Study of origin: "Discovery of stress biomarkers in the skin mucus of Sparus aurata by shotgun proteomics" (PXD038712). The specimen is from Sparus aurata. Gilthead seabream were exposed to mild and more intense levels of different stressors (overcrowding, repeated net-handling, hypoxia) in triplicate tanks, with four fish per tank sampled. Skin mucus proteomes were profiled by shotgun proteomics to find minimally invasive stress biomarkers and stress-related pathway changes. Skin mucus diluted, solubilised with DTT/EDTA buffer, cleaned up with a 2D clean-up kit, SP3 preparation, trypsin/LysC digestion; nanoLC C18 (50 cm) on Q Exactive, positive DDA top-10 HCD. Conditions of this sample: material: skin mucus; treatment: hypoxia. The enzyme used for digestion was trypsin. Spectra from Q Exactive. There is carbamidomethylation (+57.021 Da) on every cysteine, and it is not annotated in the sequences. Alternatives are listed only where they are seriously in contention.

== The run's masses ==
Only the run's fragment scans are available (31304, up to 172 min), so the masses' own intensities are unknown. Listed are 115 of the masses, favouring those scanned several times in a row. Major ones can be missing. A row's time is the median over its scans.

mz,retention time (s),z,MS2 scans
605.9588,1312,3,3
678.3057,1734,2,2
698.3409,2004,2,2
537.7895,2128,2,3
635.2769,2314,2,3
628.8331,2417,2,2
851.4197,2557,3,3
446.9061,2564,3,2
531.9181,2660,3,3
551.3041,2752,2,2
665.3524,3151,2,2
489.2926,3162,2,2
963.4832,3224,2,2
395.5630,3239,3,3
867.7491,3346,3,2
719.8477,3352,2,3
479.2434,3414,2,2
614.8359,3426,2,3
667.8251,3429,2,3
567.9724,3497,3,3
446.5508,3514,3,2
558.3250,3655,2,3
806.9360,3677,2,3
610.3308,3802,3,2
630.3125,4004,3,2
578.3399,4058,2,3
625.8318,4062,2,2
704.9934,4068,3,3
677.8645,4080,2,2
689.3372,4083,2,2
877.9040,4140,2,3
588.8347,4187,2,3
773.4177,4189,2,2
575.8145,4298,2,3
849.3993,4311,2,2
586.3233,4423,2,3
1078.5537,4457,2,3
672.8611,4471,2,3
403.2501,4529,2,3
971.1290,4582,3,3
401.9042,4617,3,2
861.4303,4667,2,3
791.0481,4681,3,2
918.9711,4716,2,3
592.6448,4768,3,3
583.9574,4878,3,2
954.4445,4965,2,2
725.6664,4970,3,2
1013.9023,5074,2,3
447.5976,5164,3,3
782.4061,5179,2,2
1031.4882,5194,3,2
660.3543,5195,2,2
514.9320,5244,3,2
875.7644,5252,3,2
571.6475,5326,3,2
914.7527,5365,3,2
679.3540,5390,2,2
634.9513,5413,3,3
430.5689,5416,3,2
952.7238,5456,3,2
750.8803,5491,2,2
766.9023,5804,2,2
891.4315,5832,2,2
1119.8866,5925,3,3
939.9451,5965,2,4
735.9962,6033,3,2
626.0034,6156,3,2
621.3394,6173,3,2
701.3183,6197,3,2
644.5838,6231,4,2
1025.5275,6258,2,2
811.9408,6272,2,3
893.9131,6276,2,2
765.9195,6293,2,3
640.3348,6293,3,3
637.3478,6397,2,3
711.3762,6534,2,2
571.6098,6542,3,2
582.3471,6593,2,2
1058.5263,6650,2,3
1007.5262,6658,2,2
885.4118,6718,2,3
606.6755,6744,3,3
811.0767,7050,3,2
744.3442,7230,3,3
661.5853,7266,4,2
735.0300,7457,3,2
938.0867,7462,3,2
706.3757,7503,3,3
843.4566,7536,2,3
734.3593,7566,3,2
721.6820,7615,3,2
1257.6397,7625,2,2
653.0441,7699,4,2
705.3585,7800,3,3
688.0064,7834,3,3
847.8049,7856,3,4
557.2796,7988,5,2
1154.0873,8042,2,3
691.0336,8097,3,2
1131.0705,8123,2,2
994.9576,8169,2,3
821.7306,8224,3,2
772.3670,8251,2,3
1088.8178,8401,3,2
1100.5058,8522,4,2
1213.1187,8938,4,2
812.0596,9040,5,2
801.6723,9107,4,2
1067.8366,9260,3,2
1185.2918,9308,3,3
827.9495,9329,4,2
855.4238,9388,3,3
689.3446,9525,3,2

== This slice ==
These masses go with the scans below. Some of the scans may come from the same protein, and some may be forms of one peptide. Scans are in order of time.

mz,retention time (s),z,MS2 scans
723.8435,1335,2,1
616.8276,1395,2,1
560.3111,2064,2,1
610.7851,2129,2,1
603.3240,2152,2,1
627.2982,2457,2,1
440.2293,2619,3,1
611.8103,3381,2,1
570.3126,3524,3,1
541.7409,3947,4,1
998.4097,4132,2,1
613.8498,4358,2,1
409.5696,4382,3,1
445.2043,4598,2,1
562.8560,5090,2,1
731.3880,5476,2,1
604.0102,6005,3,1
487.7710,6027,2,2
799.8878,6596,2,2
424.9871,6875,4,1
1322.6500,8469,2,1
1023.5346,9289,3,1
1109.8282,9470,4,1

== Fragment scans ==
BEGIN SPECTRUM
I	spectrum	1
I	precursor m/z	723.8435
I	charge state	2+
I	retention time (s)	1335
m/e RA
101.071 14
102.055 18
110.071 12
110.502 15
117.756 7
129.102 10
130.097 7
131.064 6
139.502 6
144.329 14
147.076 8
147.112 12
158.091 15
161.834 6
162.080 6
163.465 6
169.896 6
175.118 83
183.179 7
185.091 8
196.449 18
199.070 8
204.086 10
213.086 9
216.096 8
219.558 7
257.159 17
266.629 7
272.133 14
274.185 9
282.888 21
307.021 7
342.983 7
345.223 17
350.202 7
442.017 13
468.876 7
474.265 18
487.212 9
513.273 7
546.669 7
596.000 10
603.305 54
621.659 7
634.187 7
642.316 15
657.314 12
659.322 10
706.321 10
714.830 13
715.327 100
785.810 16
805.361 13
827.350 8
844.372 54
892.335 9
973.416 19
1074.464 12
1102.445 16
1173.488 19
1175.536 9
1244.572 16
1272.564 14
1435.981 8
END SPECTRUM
Proposed sequence: RDIQESDEEAVR
Confidence: 99%
Peak labels:
| m/z | ion |
|---|---|
| 175.118 | y_1 |
| 274.185 | y_2 |
| 345.223 | y_3 |
| 474.265 | y_4 |
| 603.305 | y_5 |
| 805.361 | y_7 |
| 1175.536 | y_10 |
| 272.133 | b_2 |
| 513.273 | b_4 |
| 642.316 | b_5 |
| 844.372 | b_7 |
| 973.416 | b_8 |
| 487.212 | b_8^2 |
| 1102.445 | b_9 |
| 1173.488 | b_10 |
| 1272.564 | b_11 |
| 158.091 | y_1-NH3 |
| 257.159 | y_2-NH3 |
| 827.350 | b_7-NH3 |
| 1074.464 | a_9 |
| 1244.572 | a_11 |
| 714.830 | prec-H2O^2 |
| 715.327 | prec-NH3^2 |
| 101.071 | imm Q |
| 102.055 | imm E |

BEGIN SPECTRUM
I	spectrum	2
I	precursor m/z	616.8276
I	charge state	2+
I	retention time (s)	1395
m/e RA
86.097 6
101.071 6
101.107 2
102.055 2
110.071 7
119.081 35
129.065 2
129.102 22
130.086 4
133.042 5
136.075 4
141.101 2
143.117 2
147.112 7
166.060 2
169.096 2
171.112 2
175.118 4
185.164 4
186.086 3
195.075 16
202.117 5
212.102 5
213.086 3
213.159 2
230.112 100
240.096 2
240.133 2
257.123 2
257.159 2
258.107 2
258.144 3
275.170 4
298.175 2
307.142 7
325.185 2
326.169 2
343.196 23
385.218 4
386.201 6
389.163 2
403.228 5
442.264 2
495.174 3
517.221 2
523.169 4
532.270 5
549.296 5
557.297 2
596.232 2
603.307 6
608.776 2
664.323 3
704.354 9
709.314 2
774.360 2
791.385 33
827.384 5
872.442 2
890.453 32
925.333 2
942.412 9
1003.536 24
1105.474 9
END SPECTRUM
Proposed sequence: TQIGNTQTELK
Confidence: 90%
Peak labels:
| m/z | ion |
|---|---|
| 147.112 | y_1 |
| 890.453 | y_8 |
| 1003.536 | y_9 |
| 230.112 | b_2 |
| 343.196 | b_3 |
| 129.102 | y_1-H2O |
| 130.086 | y_1-NH3 |
| 872.442 | y_8-H2O |
| 557.297 | y_10-H2O^2 |
| 212.102 | b_2-H2O |
| 213.086 | b_2-NH3 |
| 325.185 | b_3-H2O |
| 326.169 | b_3-NH3 |
| 827.384 | b_8-NH3 |
| 202.117 | a_2 |
| 143.117 | internal IG-CO |
| 171.112 | internal IG |
| 386.201 | internal IGNT |
| 86.097 | imm L/I |
| 101.071 | imm Q |
| 101.107 | imm K |
| 102.055 | imm E |

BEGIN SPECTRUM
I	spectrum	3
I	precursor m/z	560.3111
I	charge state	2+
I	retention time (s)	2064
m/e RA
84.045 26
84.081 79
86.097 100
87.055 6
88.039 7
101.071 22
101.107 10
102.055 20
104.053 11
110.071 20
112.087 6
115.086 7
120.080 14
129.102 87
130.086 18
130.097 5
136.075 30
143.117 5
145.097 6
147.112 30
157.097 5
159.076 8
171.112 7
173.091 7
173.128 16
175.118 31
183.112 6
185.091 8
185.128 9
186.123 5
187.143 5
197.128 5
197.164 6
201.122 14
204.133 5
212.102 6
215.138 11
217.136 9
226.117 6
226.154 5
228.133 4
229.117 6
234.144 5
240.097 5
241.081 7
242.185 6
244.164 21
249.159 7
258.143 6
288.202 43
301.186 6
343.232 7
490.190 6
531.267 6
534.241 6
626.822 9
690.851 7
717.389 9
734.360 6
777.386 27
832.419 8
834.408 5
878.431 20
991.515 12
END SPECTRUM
Proposed sequence: KLTPNYDIR
Confidence: 99%
Peak labels:
| m/z | ion |
|---|---|
| 175.118 | y_1 |
| 288.202 | y_2 |
| 777.386 | y_6 |
| 878.431 | y_7 |
| 991.515 | y_8 |
| 242.185 | b_2 |
| 343.232 | b_3 |
| 717.389 | b_6 |
| 832.419 | b_7 |
| 101.107 | a_1 |
| 490.190 | internal PNYD |
| 84.081 | imm K-NH3 |
| 86.097 | imm L/I |
| 87.055 | imm N |
| 88.039 | imm D |
| 112.087 | imm R-NH3 |
| 136.075 | imm Y |

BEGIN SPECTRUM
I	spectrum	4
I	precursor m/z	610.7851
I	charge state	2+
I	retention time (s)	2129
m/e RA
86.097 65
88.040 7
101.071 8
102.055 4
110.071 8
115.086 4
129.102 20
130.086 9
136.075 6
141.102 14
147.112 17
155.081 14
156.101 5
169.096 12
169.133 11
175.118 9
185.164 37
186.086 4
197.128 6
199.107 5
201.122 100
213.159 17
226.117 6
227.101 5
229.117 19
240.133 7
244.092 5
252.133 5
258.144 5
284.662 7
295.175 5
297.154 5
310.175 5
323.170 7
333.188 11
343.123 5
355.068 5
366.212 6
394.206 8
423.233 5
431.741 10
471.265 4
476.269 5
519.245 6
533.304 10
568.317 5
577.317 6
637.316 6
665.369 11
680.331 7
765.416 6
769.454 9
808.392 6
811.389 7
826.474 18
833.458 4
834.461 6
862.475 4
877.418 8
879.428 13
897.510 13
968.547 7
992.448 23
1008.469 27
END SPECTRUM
Proposed sequence: DIDGNETSLEK
Confidence: 99%
Peak labels:
| m/z | ion |
|---|---|
| 147.112 | y_1 |
| 476.269 | y_4 |
| 577.317 | y_5 |
| 877.418 | y_8 |
| 992.448 | y_9 |
| 229.117 | b_2 |
| 129.102 | y_1-H2O |
| 130.086 | y_1-NH3 |
| 258.144 | y_2-H2O |
| 88.040 | a_1 |
| 201.122 | a_2 |
| 86.097 | imm L/I |
| 102.055 | imm E |
Probably mixed in: IVEAQQETFR, charge 2, m/z 610.82; its peaks: y_1 175.118, b_2 213.159, y_3 423.233, y_5 680.331, y_6 808.392, y_7 879.428, y_8 1008.469

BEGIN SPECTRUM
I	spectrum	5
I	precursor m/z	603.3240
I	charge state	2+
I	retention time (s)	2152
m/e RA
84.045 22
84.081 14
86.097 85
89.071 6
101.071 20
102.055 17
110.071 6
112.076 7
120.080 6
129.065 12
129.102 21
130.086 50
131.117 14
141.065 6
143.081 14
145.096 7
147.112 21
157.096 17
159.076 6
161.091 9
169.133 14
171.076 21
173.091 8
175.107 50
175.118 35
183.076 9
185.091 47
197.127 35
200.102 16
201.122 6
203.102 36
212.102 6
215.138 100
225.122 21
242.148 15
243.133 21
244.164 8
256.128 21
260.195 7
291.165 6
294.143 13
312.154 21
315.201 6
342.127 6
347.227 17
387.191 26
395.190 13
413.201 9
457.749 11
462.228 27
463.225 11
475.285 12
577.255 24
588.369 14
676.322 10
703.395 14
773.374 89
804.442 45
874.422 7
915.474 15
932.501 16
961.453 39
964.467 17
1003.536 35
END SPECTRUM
Proposed sequence: TTAQTDIQSLK
Confidence: 99%
Peak labels:
| m/z | ion |
|---|---|
| 147.112 | y_1 |
| 260.195 | y_2 |
| 347.227 | y_3 |
| 475.285 | y_4 |
| 588.369 | y_5 |
| 703.395 | y_6 |
| 804.442 | y_7 |
| 932.501 | y_8 |
| 1003.536 | y_9 |
| 203.102 | b_2 |
| 129.102 | y_1-H2O |
| 130.086 | y_1-NH3 |
| 915.474 | y_8-NH3 |
| 457.749 | y_8-H2O^2 |
| 185.091 | b_2-H2O |
| 256.128 | b_3-H2O |
| 175.107 | a_2 |
| 84.045 | imm Q-NH3 |
| 84.081 | imm K-NH3 |
| 86.097 | imm L/I |
| 101.071 | imm Q |
Probably mixed in: EISTPVDTADR, charge 2, m/z 602.29; its peaks: y_1 175.118, b_2 243.133, y_4 462.228, y_5 577.255, y_6 676.322, y_7 773.374, y_8 874.422, y_9 961.453

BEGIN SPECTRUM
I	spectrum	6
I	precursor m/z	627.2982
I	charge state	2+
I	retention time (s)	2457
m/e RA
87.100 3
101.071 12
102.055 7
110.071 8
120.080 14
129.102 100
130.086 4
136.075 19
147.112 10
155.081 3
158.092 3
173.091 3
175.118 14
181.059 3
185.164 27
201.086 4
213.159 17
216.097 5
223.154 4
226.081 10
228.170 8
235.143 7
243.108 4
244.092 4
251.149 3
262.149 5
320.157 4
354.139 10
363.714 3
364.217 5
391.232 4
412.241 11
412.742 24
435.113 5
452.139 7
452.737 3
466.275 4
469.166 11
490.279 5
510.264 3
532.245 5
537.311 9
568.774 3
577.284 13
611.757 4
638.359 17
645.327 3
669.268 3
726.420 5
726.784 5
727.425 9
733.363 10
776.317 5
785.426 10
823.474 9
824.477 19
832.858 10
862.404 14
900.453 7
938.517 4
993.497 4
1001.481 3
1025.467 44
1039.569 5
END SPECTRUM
Proposed sequence: [Gln->pyro-Glu]-QNQDFTAYRK
Confidence: 99%
Peak labels:
| m/z | ion |
|---|---|
| 147.112 | y_1 |
| 466.275 | y_3 |
| 537.311 | y_4 |
| 638.359 | y_5 |
| 785.426 | y_6 |
| 900.453 | y_7 |
| 226.081 | b_2 |
| 354.139 | b_3 |
| 469.166 | b_4 |
| 129.102 | y_1-H2O |
| 130.086 | y_1-NH3 |
| 452.139 | b_4-NH3 |
| 320.157 | internal FTA |
| 101.071 | imm Q |
| 120.080 | imm F |
| 136.075 | imm Y |

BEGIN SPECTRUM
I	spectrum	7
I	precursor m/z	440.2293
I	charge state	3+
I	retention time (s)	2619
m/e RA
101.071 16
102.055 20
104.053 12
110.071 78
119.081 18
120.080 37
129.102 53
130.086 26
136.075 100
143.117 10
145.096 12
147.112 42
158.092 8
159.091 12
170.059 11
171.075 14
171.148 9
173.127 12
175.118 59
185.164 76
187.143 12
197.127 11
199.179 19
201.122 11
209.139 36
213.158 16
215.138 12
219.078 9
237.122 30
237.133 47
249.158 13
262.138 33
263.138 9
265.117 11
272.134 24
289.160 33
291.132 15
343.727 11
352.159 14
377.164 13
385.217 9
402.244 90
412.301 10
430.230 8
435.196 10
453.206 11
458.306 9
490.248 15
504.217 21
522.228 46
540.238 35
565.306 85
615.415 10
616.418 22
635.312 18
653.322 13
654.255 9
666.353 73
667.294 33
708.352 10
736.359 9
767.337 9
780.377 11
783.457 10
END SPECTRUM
Proposed sequence: HVDTSLTYINR
Confidence: 99%
Peak labels:
| m/z | ion |
|---|---|
| 175.118 | y_1 |
| 289.160 | y_2 |
| 402.244 | y_3 |
| 565.306 | y_4 |
| 666.353 | y_5 |
| 237.133 | b_2 |
| 352.159 | b_3 |
| 453.206 | b_4 |
| 540.238 | b_5 |
| 653.322 | b_6 |
| 158.092 | y_1-NH3 |
| 272.134 | y_2-NH3 |
| 385.217 | y_3-NH3 |
| 435.196 | b_4-H2O |
| 522.228 | b_5-H2O |
| 635.312 | b_6-H2O |
| 736.359 | b_7-H2O |
| 209.139 | a_2 |
| 173.127 | internal SL-CO |
| 187.143 | internal LT-CO |
| 197.127 | internal LT-H2O |
| 201.122 | internal SL |
| 215.138 | internal LT |
| 237.122 | internal TY-CO |
| 265.117 | internal TY |
| 110.071 | imm H |
| 136.075 | imm Y |

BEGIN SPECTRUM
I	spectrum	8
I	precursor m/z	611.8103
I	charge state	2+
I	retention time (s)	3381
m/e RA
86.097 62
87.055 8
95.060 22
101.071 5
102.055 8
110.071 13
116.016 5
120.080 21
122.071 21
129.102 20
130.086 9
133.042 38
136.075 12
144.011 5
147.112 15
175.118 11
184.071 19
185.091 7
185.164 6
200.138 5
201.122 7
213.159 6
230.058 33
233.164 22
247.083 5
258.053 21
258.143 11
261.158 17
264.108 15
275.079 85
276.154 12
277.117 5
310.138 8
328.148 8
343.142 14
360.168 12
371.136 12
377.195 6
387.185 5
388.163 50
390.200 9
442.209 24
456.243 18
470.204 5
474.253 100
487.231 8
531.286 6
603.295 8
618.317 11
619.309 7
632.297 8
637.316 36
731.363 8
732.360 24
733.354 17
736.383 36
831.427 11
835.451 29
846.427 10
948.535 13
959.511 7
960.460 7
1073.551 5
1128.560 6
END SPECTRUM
Proposed sequence: CNLVVYPTEK
Confidence: 99%
Peak labels:
| m/z | ion |
|---|---|
| 147.112 | y_1 |
| 276.154 | y_2 |
| 474.253 | y_4 |
| 637.316 | y_5 |
| 736.383 | y_6 |
| 835.451 | y_7 |
| 948.535 | y_8 |
| 275.079 | b_2 |
| 388.163 | b_3 |
| 487.231 | b_4 |
| 129.102 | y_1-H2O |
| 130.086 | y_1-NH3 |
| 258.143 | y_2-H2O |
| 456.243 | y_4-H2O |
| 619.309 | y_5-H2O |
| 258.053 | b_2-NH3 |
| 371.136 | b_3-NH3 |
| 470.204 | b_4-NH3 |
| 133.042 | a_1 |
| 247.083 | a_2 |
| 360.168 | a_3 |
| 603.295 | prec-NH3^2 |
| 185.164 | internal LV-CO |
| 213.159 | internal LV |
| 310.138 | internal PTE-H2O |
| 328.148 | internal PTE |
| 86.097 | imm L/I |
| 87.055 | imm N |
| 102.055 | imm E |
| 136.075 | imm Y |

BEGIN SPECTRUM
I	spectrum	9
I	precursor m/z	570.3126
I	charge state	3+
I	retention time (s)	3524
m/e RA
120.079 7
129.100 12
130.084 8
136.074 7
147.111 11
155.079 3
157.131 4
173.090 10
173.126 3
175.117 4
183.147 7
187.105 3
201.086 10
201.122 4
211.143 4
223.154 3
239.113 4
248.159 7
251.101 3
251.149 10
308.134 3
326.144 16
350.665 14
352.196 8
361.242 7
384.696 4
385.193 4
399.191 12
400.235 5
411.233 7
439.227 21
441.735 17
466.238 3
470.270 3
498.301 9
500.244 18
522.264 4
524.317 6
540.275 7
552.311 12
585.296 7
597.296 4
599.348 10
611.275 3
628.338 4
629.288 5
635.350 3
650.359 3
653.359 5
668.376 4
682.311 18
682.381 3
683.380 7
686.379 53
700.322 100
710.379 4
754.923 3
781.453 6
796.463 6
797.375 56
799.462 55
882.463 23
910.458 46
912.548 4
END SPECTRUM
Proposed sequence: AELRDDPIISTHLTK
Confidence: 99%
Peak labels:
| m/z | ion |
|---|---|
| 147.111 | y_1 |
| 248.159 | y_2 |
| 361.242 | y_3 |
| 498.301 | y_4 |
| 599.348 | y_5 |
| 686.379 | y_6 |
| 799.462 | y_7 |
| 400.235 | y_7^2 |
| 912.548 | y_8 |
| 754.923 | y_13^2 |
| 201.086 | b_2 |
| 470.270 | b_4 |
| 585.296 | b_5 |
| 700.322 | b_6 |
| 350.665 | b_6^2 |
| 797.375 | b_7 |
| 399.191 | b_7^2 |
| 910.458 | b_8 |
| 129.100 | y_1-H2O |
| 130.084 | y_1-NH3 |
| 668.376 | y_6-H2O |
| 781.453 | y_7-H2O |
| 682.311 | b_6-H2O |
| 173.090 | a_2 |
| 882.463 | a_8 |
| 173.126 | internal IS-CO |
| 183.147 | internal PI-CO |
| 201.122 | internal IS |
| 211.143 | internal PI |
| 223.154 | internal HL-CO |
| 239.113 | internal TH |
| 251.149 | internal HL |
| 308.134 | internal STH-H2O |
| 326.144 | internal STH |
| 352.196 | internal THL |
| 439.227 | internal ISTH |
| 500.244 | internal LRDD |

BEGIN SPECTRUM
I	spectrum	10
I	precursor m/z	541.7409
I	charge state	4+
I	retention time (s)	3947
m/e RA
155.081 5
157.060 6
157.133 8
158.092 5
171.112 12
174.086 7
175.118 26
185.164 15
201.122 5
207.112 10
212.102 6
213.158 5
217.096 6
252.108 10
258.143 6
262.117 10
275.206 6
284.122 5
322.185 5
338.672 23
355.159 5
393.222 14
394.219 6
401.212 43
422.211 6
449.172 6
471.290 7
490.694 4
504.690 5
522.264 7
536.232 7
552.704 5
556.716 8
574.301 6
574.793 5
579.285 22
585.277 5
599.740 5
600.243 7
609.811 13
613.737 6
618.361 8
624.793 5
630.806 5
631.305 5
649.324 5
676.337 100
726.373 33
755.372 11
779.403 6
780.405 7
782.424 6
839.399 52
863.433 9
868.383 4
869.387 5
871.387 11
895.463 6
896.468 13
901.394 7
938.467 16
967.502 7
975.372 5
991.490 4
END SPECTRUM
Proposed sequence: NSQCHNYAGGHVYPGEAFR
Confidence: 99%
Peak labels:
| m/z | ion |
|---|---|
| 175.118 | y_1 |
| 322.185 | y_2 |
| 393.222 | y_3 |
| 522.264 | y_4 |
| 579.285 | y_5 |
| 676.337 | y_6 |
| 338.672 | y_6^2 |
| 839.399 | y_7 |
| 938.467 | y_8 |
| 630.806 | y_12^2 |
| 975.372 | b_8 |
| 613.737 | b_11^2 |
| 158.092 | y_1-NH3 |
| 174.086 | a_2 |
| 155.081 | internal PG |
| 252.108 | internal HN |
| 284.122 | internal PGE |
| 355.159 | internal PGEA |
| 631.305 | y_12^2+i |

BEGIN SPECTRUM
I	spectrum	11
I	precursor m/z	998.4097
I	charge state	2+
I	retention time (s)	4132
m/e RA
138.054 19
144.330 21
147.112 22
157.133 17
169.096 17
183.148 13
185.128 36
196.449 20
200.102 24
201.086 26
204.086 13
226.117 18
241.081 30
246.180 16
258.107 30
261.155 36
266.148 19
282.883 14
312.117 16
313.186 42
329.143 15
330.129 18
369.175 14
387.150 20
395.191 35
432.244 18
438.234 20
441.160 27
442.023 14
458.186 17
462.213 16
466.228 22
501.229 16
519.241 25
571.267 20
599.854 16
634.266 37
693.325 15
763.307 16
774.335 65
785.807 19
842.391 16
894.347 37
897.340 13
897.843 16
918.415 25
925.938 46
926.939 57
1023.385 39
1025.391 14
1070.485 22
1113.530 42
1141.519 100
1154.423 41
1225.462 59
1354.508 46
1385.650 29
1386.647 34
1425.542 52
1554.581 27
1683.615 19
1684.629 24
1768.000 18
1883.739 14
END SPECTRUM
Proposed sequence: LAQEEAEAMEMEDEENK
Confidence: 99%
Peak labels:
| m/z | ion |
|---|---|
| 147.112 | y_1 |
| 261.155 | y_2 |
| 519.241 | y_4 |
| 634.266 | y_5 |
| 763.307 | y_6 |
| 894.347 | y_7 |
| 1023.385 | y_8 |
| 1154.423 | y_9 |
| 1225.462 | y_10 |
| 1354.508 | y_11 |
| 1425.542 | y_12 |
| 1554.581 | y_13 |
| 1683.615 | y_14 |
| 185.128 | b_2 |
| 313.186 | b_3 |
| 571.267 | b_5 |
| 842.391 | b_8 |
| 501.229 | y_4-H2O |
| 897.340 | y_15-H2O^2 |
| 897.843 | y_15-NH3^2 |
| 157.133 | a_2 |
| 312.117 | internal EEA-H2O |
| 329.143 | internal AQE |
| 330.129 | internal EEA |
| 387.150 | internal QEE |
| 458.186 | internal AQEE |
| 1684.629 | y_14+i |

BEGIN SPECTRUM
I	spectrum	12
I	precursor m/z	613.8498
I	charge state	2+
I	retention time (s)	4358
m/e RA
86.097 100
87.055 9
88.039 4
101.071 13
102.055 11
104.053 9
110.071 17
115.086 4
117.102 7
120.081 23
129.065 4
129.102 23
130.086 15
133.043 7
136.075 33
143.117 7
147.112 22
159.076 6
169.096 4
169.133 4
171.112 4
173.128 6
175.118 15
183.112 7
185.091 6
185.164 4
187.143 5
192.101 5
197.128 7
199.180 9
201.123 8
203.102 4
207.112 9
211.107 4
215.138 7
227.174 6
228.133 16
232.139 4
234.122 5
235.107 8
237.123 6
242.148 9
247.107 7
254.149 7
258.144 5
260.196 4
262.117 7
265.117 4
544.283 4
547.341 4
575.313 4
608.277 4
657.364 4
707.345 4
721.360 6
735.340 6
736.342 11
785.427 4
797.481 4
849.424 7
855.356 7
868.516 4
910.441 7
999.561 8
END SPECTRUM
Proposed sequence: VQMAHISSLIK
Confidence: 99%
Peak labels:
| m/z | ion |
|---|---|
| 147.112 | y_1 |
| 260.196 | y_2 |
| 547.341 | y_5 |
| 797.481 | y_7 |
| 868.516 | y_8 |
| 999.561 | y_9 |
| 228.133 | b_2 |
| 129.102 | y_1-H2O |
| 130.086 | y_1-NH3 |
| 211.107 | b_2-NH3 |
| 86.097 | imm L/I |
| 101.071 | imm Q |
| 104.053 | imm M |
| 110.071 | imm H |

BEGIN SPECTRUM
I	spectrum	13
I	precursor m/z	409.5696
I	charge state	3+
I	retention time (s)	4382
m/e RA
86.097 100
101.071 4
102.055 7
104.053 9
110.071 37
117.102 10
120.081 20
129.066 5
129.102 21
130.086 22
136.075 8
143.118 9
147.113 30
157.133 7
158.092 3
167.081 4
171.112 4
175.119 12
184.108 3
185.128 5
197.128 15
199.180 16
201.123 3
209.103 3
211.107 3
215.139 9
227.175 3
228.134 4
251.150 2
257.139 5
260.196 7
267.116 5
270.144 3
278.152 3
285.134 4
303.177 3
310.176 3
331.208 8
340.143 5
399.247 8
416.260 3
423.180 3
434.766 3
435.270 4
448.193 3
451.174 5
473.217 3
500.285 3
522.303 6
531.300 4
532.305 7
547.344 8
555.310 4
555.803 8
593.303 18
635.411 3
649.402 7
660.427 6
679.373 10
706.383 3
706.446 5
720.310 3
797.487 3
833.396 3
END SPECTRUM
The same neutral mass as scan 12, in a different charge state and at about the same time. Recurring here: scan 12's b_2, y_1, y_2, y_5 and y_7.
Proposed sequence: VQMAHISSLIK
Confidence: 99%
Peak labels:
| m/z | ion |
|---|---|
| 147.113 | y_1 |
| 260.196 | y_2 |
| 547.344 | y_5 |
| 660.427 | y_6 |
| 797.487 | y_7 |
| 399.247 | y_7^2 |
| 434.766 | y_8^2 |
| 500.285 | y_9^2 |
| 228.134 | b_2 |
| 129.102 | y_1-H2O |
| 130.086 | y_1-NH3 |
| 555.310 | y_10-H2O^2 |
| 555.803 | y_10-NH3^2 |
| 211.107 | b_2-NH3 |
| 199.180 | internal LI-CO |
| 201.123 | internal IS |
| 209.103 | internal AH |
| 227.175 | internal LI |
| 251.150 | internal HI |
| 340.143 | internal MAH |
| 86.097 | imm L/I |
| 101.071 | imm Q |
| 104.053 | imm M |
| 110.071 | imm H |

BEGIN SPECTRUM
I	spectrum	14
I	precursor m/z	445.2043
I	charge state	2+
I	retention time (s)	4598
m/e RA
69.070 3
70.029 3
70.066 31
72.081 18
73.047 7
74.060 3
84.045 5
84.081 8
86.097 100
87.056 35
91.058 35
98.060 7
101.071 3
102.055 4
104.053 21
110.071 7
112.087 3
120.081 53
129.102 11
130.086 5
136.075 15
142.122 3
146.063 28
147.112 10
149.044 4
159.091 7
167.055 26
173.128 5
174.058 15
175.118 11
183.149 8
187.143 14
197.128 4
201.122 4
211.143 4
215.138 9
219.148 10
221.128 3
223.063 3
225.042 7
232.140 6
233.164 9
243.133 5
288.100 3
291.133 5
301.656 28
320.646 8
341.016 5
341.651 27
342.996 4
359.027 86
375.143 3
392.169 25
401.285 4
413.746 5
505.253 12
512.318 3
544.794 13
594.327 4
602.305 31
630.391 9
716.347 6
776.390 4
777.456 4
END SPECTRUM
Proposed sequence: [Acetyl]-MNPLCGR
Confidence: 99%
Peak labels:
| m/z | ion |
|---|---|
| 175.118 | y_1 |
| 232.140 | y_2 |
| 392.169 | y_3 |
| 505.253 | y_4 |
| 602.305 | y_5 |
| 301.656 | y_5^2 |
| 716.347 | y_6 |
| 174.058 | b_1 |
| 288.100 | b_2 |
| 375.143 | y_3-NH3 |
| 146.063 | a_1 |
| 70.066 | imm P |
| 86.097 | imm L/I |
| 87.056 | imm N |
| 104.053 | imm M |
| 112.087 | imm R-NH3 |

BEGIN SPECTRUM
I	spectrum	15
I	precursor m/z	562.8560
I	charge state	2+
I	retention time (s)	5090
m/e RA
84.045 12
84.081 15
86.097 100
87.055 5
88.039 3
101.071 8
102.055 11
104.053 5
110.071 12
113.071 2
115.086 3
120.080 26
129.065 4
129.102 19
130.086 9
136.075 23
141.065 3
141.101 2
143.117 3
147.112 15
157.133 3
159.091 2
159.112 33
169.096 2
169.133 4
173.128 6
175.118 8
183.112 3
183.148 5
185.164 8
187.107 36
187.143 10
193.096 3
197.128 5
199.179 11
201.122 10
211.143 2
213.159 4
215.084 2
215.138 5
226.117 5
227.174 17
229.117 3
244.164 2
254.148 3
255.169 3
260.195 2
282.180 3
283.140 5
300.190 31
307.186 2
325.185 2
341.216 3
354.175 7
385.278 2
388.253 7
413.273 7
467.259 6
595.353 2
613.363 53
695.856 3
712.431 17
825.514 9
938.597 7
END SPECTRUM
Proposed sequence: SVLLVPQGALK
Confidence: 99%
Peak labels:
| m/z | ion |
|---|---|
| 147.112 | y_1 |
| 260.195 | y_2 |
| 388.253 | y_4 |
| 613.363 | y_6 |
| 307.186 | y_6^2 |
| 712.431 | y_7 |
| 825.514 | y_8 |
| 938.597 | y_9 |
| 187.107 | b_2 |
| 300.190 | b_3 |
| 413.273 | b_4 |
| 129.102 | y_1-H2O |
| 130.086 | y_1-NH3 |
| 169.096 | b_2-H2O |
| 282.180 | b_3-H2O |
| 159.112 | a_2 |
| 385.278 | a_4 |
| 129.065 | internal GA |
| 169.133 | internal VP-CO |
| 185.164 | internal VL-CO |
| 197.128 | internal VP |
| 199.179 | internal LL-CO |
| 213.159 | internal VL |
| 226.117 | internal PQ |
| 227.174 | internal LL |
| 283.140 | internal PQG |
| 325.185 | internal VPQ |
| 354.175 | internal PQGA |
| 467.259 | internal PQGAL |
| 84.045 | imm Q-NH3 |
| 84.081 | imm K-NH3 |
| 86.097 | imm L/I |
| 101.071 | imm Q |

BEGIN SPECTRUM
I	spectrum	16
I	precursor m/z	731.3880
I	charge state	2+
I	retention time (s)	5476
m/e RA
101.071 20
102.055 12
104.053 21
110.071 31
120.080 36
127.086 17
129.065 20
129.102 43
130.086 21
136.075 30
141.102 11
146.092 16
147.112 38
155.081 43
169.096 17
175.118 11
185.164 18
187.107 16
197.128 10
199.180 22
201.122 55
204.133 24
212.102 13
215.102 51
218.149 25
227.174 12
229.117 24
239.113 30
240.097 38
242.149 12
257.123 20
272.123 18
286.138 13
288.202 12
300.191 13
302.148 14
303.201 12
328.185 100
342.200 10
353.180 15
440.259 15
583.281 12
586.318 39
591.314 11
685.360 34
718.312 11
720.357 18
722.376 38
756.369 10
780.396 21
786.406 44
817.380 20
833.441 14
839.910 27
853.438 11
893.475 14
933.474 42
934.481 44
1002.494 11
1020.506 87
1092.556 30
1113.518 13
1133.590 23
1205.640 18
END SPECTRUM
Proposed sequence: QQLGTTIEMEIAK
Confidence: 99%
Peak labels:
| m/z | ion |
|---|---|
| 147.112 | y_1 |
| 218.149 | y_2 |
| 591.314 | y_5 |
| 720.357 | y_6 |
| 833.441 | y_7 |
| 934.481 | y_8 |
| 1092.556 | y_10 |
| 1205.640 | y_11 |
| 257.123 | b_2 |
| 1002.494 | b_9 |
| 129.102 | y_1-H2O |
| 130.086 | y_1-NH3 |
| 201.122 | y_2-NH3 |
| 239.113 | b_2-H2O |
| 240.097 | b_2-NH3 |
| 353.180 | b_3-NH3 |
| 853.438 | b_8-H2O |
| 1113.518 | b_10-H2O |
| 101.071 | a_1 |
| 722.376 | prec-H2O^2 |
| 102.055 | imm E |
| 104.053 | imm M |

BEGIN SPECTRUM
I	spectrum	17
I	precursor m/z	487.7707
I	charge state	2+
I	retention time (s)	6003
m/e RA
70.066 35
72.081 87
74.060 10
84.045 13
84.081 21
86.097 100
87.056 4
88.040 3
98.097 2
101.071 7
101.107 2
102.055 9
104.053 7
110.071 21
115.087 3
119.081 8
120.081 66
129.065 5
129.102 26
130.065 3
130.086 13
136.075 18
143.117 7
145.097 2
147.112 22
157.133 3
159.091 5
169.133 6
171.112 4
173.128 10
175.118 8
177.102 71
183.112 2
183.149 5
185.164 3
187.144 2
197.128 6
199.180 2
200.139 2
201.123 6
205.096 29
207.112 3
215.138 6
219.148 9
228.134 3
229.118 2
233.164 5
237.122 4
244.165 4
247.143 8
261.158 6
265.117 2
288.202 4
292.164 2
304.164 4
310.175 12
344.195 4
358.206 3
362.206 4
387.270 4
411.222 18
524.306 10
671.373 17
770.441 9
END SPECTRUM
Proposed sequence: GFVFITYK
Confidence: 99%
Peak labels:
| m/z | ion |
|---|---|
| 147.112 | y_1 |
| 310.175 | y_2 |
| 411.222 | y_3 |
| 524.306 | y_4 |
| 671.373 | y_5 |
| 770.441 | y_6 |
| 205.096 | b_2 |
| 304.164 | b_3 |
| 129.102 | y_1-H2O |
| 130.086 | y_1-NH3 |
| 292.164 | y_2-H2O |
| 177.102 | a_2 |
| 187.144 | internal IT-CO |
| 197.128 | internal IT-H2O |
| 215.138 | internal IT |
| 219.148 | internal FV-CO |
| 233.164 | internal FI-CO |
| 237.122 | internal TY-CO |
| 247.143 | internal FV |
| 261.158 | internal FI |
| 265.117 | internal TY |
| 344.195 | internal FIT-H2O |
| 362.206 | internal FIT |
| 72.081 | imm V |
| 74.060 | imm T |
| 84.081 | imm K-NH3 |
| 86.097 | imm L/I |
| 101.107 | imm K |
| 120.081 | imm F |
| 136.075 | imm Y |

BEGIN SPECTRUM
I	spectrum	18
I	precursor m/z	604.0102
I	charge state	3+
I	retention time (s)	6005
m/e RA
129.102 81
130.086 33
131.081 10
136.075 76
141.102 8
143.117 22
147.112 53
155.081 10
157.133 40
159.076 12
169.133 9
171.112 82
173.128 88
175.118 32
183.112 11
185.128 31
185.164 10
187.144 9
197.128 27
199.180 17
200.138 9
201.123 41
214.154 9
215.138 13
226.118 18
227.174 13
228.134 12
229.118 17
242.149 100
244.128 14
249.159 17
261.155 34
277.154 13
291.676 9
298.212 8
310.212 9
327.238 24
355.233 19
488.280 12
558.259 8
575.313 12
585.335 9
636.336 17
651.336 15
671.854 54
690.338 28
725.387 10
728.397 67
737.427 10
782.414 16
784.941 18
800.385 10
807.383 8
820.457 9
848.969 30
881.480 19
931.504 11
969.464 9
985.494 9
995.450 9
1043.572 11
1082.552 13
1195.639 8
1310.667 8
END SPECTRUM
Proposed sequence: LGALLALNGRDVENLNK
Confidence: 99%
Peak labels:
| m/z | ion |
|---|---|
| 147.112 | y_1 |
| 261.155 | y_2 |
| 131.081 | y_2^2 |
| 488.280 | y_4 |
| 636.336 | y_11^2 |
| 671.854 | y_12^2 |
| 728.397 | y_13^2 |
| 784.941 | y_14^2 |
| 820.457 | y_15^2 |
| 848.969 | y_16^2 |
| 171.112 | b_2 |
| 242.149 | b_3 |
| 355.233 | b_4 |
| 129.102 | y_1-H2O |
| 130.086 | y_1-NH3 |
| 244.128 | y_2-NH3 |
| 143.117 | a_2 |
| 214.154 | a_3 |
| 327.238 | a_4 |
| 298.212 | internal ALL |

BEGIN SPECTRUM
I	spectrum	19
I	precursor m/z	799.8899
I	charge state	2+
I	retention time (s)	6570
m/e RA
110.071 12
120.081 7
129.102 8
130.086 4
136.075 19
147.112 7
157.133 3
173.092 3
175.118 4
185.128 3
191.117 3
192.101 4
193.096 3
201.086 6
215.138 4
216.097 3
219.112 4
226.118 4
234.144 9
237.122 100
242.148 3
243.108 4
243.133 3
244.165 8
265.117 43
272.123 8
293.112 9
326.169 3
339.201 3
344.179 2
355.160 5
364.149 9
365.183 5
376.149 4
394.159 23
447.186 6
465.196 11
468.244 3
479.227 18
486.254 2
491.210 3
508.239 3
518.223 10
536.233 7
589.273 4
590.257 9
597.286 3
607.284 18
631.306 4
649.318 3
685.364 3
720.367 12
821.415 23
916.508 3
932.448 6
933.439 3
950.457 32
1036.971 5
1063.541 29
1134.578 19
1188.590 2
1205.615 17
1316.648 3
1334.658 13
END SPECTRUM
Proposed sequence: TYEAALETIQNMSK
Confidence: 99%
Peak labels:
| m/z | ion |
|---|---|
| 147.112 | y_1 |
| 234.144 | y_2 |
| 365.183 | y_3 |
| 479.227 | y_4 |
| 607.284 | y_5 |
| 720.367 | y_6 |
| 821.415 | y_7 |
| 950.457 | y_8 |
| 1063.541 | y_9 |
| 1134.578 | y_10 |
| 1205.615 | y_11 |
| 1334.658 | y_12 |
| 265.117 | b_2 |
| 394.159 | b_3 |
| 465.196 | b_4 |
| 536.233 | b_5 |
| 649.318 | b_6 |
| 129.102 | y_1-H2O |
| 130.086 | y_1-NH3 |
| 589.273 | y_5-H2O |
| 590.257 | y_5-NH3 |
| 932.448 | y_8-H2O |
| 933.439 | y_8-NH3 |
| 1188.590 | y_11-NH3 |
| 1316.648 | y_12-H2O |
| 376.149 | b_3-H2O |
| 447.186 | b_4-H2O |
| 518.223 | b_5-H2O |
| 631.306 | b_6-H2O |
| 237.122 | a_2 |
| 508.239 | a_5 |
| 157.133 | internal AL-CO |
| 173.092 | internal EA-CO |
| 185.128 | internal AL |
| 201.086 | internal EA |
| 215.138 | internal TI |
| 242.148 | internal IQ |
| 243.108 | internal QN |
| 243.133 | internal LE |
| 272.123 | internal EAA |
| 293.112 | internal YE |
| 326.169 | internal LET-H2O |
| 344.179 | internal LET |
| 364.149 | internal YEA |
| 136.075 | imm Y |

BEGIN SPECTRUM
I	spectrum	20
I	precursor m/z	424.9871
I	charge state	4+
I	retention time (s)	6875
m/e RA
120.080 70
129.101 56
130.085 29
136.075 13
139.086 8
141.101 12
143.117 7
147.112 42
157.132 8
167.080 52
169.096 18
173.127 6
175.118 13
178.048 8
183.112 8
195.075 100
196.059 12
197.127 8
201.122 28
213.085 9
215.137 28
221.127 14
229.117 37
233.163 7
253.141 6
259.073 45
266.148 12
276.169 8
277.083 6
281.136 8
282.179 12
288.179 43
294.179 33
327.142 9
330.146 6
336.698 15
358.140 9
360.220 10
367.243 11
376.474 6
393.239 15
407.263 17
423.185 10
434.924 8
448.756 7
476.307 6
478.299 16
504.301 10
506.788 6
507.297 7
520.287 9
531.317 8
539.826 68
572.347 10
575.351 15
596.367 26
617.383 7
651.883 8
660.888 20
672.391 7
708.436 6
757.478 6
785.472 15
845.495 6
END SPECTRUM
Proposed sequence: unknown

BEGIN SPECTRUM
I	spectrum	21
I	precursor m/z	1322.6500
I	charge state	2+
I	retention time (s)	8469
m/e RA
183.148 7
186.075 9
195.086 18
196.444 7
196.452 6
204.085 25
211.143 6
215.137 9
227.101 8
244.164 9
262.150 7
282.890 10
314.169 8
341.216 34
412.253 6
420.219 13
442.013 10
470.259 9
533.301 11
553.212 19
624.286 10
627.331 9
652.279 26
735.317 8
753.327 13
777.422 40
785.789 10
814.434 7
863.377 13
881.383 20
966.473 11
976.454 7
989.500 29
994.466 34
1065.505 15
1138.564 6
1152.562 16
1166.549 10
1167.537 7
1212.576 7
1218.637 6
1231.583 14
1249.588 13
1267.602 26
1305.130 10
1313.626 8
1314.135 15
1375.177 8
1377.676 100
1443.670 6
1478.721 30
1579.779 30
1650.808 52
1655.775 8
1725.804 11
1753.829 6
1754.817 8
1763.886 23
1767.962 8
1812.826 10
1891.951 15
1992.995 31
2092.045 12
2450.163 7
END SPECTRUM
Proposed sequence: GHN[Deamidated]GWVTQIATTPQYPDMILSASR
Confidence: 95%
Peak labels:
| m/z | ion |
|---|---|
| 262.150 | y_2 |
| 420.219 | y_4 |
| 533.301 | y_5 |
| 777.422 | y_7 |
| 989.500 | y_9 |
| 1152.562 | y_10 |
| 1377.676 | y_12 |
| 1478.721 | y_13 |
| 1579.779 | y_14 |
| 1650.808 | y_15 |
| 1763.886 | y_16 |
| 1891.951 | y_17 |
| 1992.995 | y_18 |
| 2092.045 | y_19 |
| 2450.163 | y_22 |
| 195.086 | b_2 |
| 553.212 | b_5 |
| 652.279 | b_6 |
| 753.327 | b_7 |
| 881.383 | b_8 |
| 994.466 | b_9 |
| 1065.505 | b_10 |
| 1166.549 | b_11 |
| 1267.602 | b_12 |
| 1655.775 | b_15 |
| 735.317 | b_7-H2O |
| 863.377 | b_8-H2O |
| 976.454 | b_9-H2O |
| 1249.588 | b_12-H2O |
| 624.286 | a_6 |
| 966.473 | a_9 |
| 1138.564 | a_11 |
| 1313.626 | prec-H2O^2 |
| 1314.135 | prec-NH3^2 |

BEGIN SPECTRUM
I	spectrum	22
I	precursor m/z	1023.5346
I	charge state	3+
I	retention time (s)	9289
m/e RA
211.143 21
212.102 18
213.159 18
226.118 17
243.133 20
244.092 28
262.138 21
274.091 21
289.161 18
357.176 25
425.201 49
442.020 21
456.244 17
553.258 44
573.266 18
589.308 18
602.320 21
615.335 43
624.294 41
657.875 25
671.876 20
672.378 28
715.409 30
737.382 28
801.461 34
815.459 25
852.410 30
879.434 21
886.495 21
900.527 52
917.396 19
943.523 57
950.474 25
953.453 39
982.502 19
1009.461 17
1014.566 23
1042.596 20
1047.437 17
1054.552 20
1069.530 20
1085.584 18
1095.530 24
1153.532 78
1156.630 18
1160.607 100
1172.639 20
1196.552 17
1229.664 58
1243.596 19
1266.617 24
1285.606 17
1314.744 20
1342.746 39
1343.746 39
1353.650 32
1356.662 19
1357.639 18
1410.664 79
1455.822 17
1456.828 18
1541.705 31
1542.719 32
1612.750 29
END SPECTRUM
Proposed sequence: FGRLDVLVNSAGILAMGSIEATDLAQYDK via the M+1 peak
Confidence: 99%
Peak labels:
| m/z | ion |
|---|---|
| 262.138 | y_2 |
| 425.201 | y_3 |
| 553.258 | y_4 |
| 624.294 | y_5 |
| 737.382 | y_6 |
| 852.410 | y_7 |
| 953.453 | y_8 |
| 1153.532 | y_10 |
| 1266.617 | y_11 |
| 1353.650 | y_12 |
| 1410.664 | y_13 |
| 1541.705 | y_14 |
| 1612.750 | y_15 |
| 589.308 | b_5 |
| 801.461 | b_7 |
| 900.527 | b_8 |
| 1014.566 | b_9 |
| 1172.639 | b_11 |
| 1229.664 | b_12 |
| 615.335 | b_12^2 |
| 1342.746 | b_13 |
| 671.876 | b_13^2 |
| 1455.822 | b_14 |
| 1314.744 | a_13 |
| 213.159 | internal VL |
| 243.133 | internal IE |
| 672.378 | b_13^2+i |
| 1343.746 | b_13+i |
| 1456.828 | b_14+i |
| 1542.719 | y_14+i |

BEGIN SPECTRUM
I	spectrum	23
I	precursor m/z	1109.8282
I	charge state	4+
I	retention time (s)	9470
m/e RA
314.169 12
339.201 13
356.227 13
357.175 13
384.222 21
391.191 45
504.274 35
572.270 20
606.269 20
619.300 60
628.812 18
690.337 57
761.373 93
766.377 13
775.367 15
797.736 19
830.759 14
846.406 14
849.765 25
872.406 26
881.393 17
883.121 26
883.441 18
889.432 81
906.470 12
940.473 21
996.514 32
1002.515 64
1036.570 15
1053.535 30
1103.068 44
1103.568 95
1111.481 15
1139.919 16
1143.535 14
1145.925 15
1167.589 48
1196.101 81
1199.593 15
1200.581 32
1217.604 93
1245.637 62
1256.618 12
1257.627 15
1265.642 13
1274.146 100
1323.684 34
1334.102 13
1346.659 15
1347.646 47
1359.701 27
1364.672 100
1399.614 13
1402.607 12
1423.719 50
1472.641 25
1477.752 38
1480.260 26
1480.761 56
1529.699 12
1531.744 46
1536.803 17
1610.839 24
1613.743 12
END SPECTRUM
Proposed sequence: no peptide assigned

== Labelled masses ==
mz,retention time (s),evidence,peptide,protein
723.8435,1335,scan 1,RDIQESDEEAVR,a variant or close relative of PSMD11
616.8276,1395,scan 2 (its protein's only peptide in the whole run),TQIGNTQTELK,GDAP1 (rests on one peptide)
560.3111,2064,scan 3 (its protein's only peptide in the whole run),KLTPNYDIR,DHX9 (rests on one peptide)
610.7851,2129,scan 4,DIDGNETSLEK,Glutathione peroxidase (K9US36)
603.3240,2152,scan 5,TTAQTDIQSLK,Si:dkey-87o1.2 (A0A671X3P8)
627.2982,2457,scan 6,[Gln->pyro-Glu]-QNQDFTAYRK,NIPSNAP2
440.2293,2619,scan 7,HVDTSLTYINR,rtn3
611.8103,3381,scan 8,CNLVVYPTEK,LASP1
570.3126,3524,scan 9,AELRDDPIISTHLTK,a variant or close relative of PSMD11
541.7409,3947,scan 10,NSQCHNYAGGHVYPGEAFR,PRDX4
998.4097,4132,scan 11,LAQEEAEAMEMEDEENK,TCERG1
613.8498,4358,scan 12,VQMAHISSLIK,a variant or close relative of PSMD11
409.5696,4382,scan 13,VQMAHISSLIK,a variant or close relative of PSMD11
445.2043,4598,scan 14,[Acetyl]-MNPLCGR,LASP1
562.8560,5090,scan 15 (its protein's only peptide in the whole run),SVLLVPQGALK,COMMD7 (rests on one peptide)
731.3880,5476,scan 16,QQLGTTIEMEIAK,TMOD3
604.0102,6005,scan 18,LGALLALNGRDVENLNK,Zgc:101858 (A0A671XMP5)
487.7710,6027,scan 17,GFVFITYK,HNRNPAB
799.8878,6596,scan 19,TYEAALETIQNMSK,PSMD11
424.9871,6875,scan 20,unknown,-
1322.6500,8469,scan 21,GHN[Deamidated]GWVTQIATTPQYPDMILSASR,RACK1
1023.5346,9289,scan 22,FGRLDVLVNSAGILAMGSIEATDLAQYDK via the M+1 peak,Zgc:101858 (A0A671XMP5)
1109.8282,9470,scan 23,unknown,-

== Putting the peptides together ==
- Scans 1, 9, 12, 13 and 19: 4 peptides of Proteasome 26S subunit, non-ATPase 11b (PSMD11, A0A671XNT5) or of its close relatives.
- Scans 8 and 14: 2 peptides of LIM and SH3 domain protein 1 (LASP1, A0A671W8L0). These scans cover residues 1-17 of its 235 residues.
- Scans 18 and 22: 2 peptides of Zgc:101858 (zgc:101858, A0A671XMP5). These scans cover residues 66-82 and 119-147 of its 294 residues.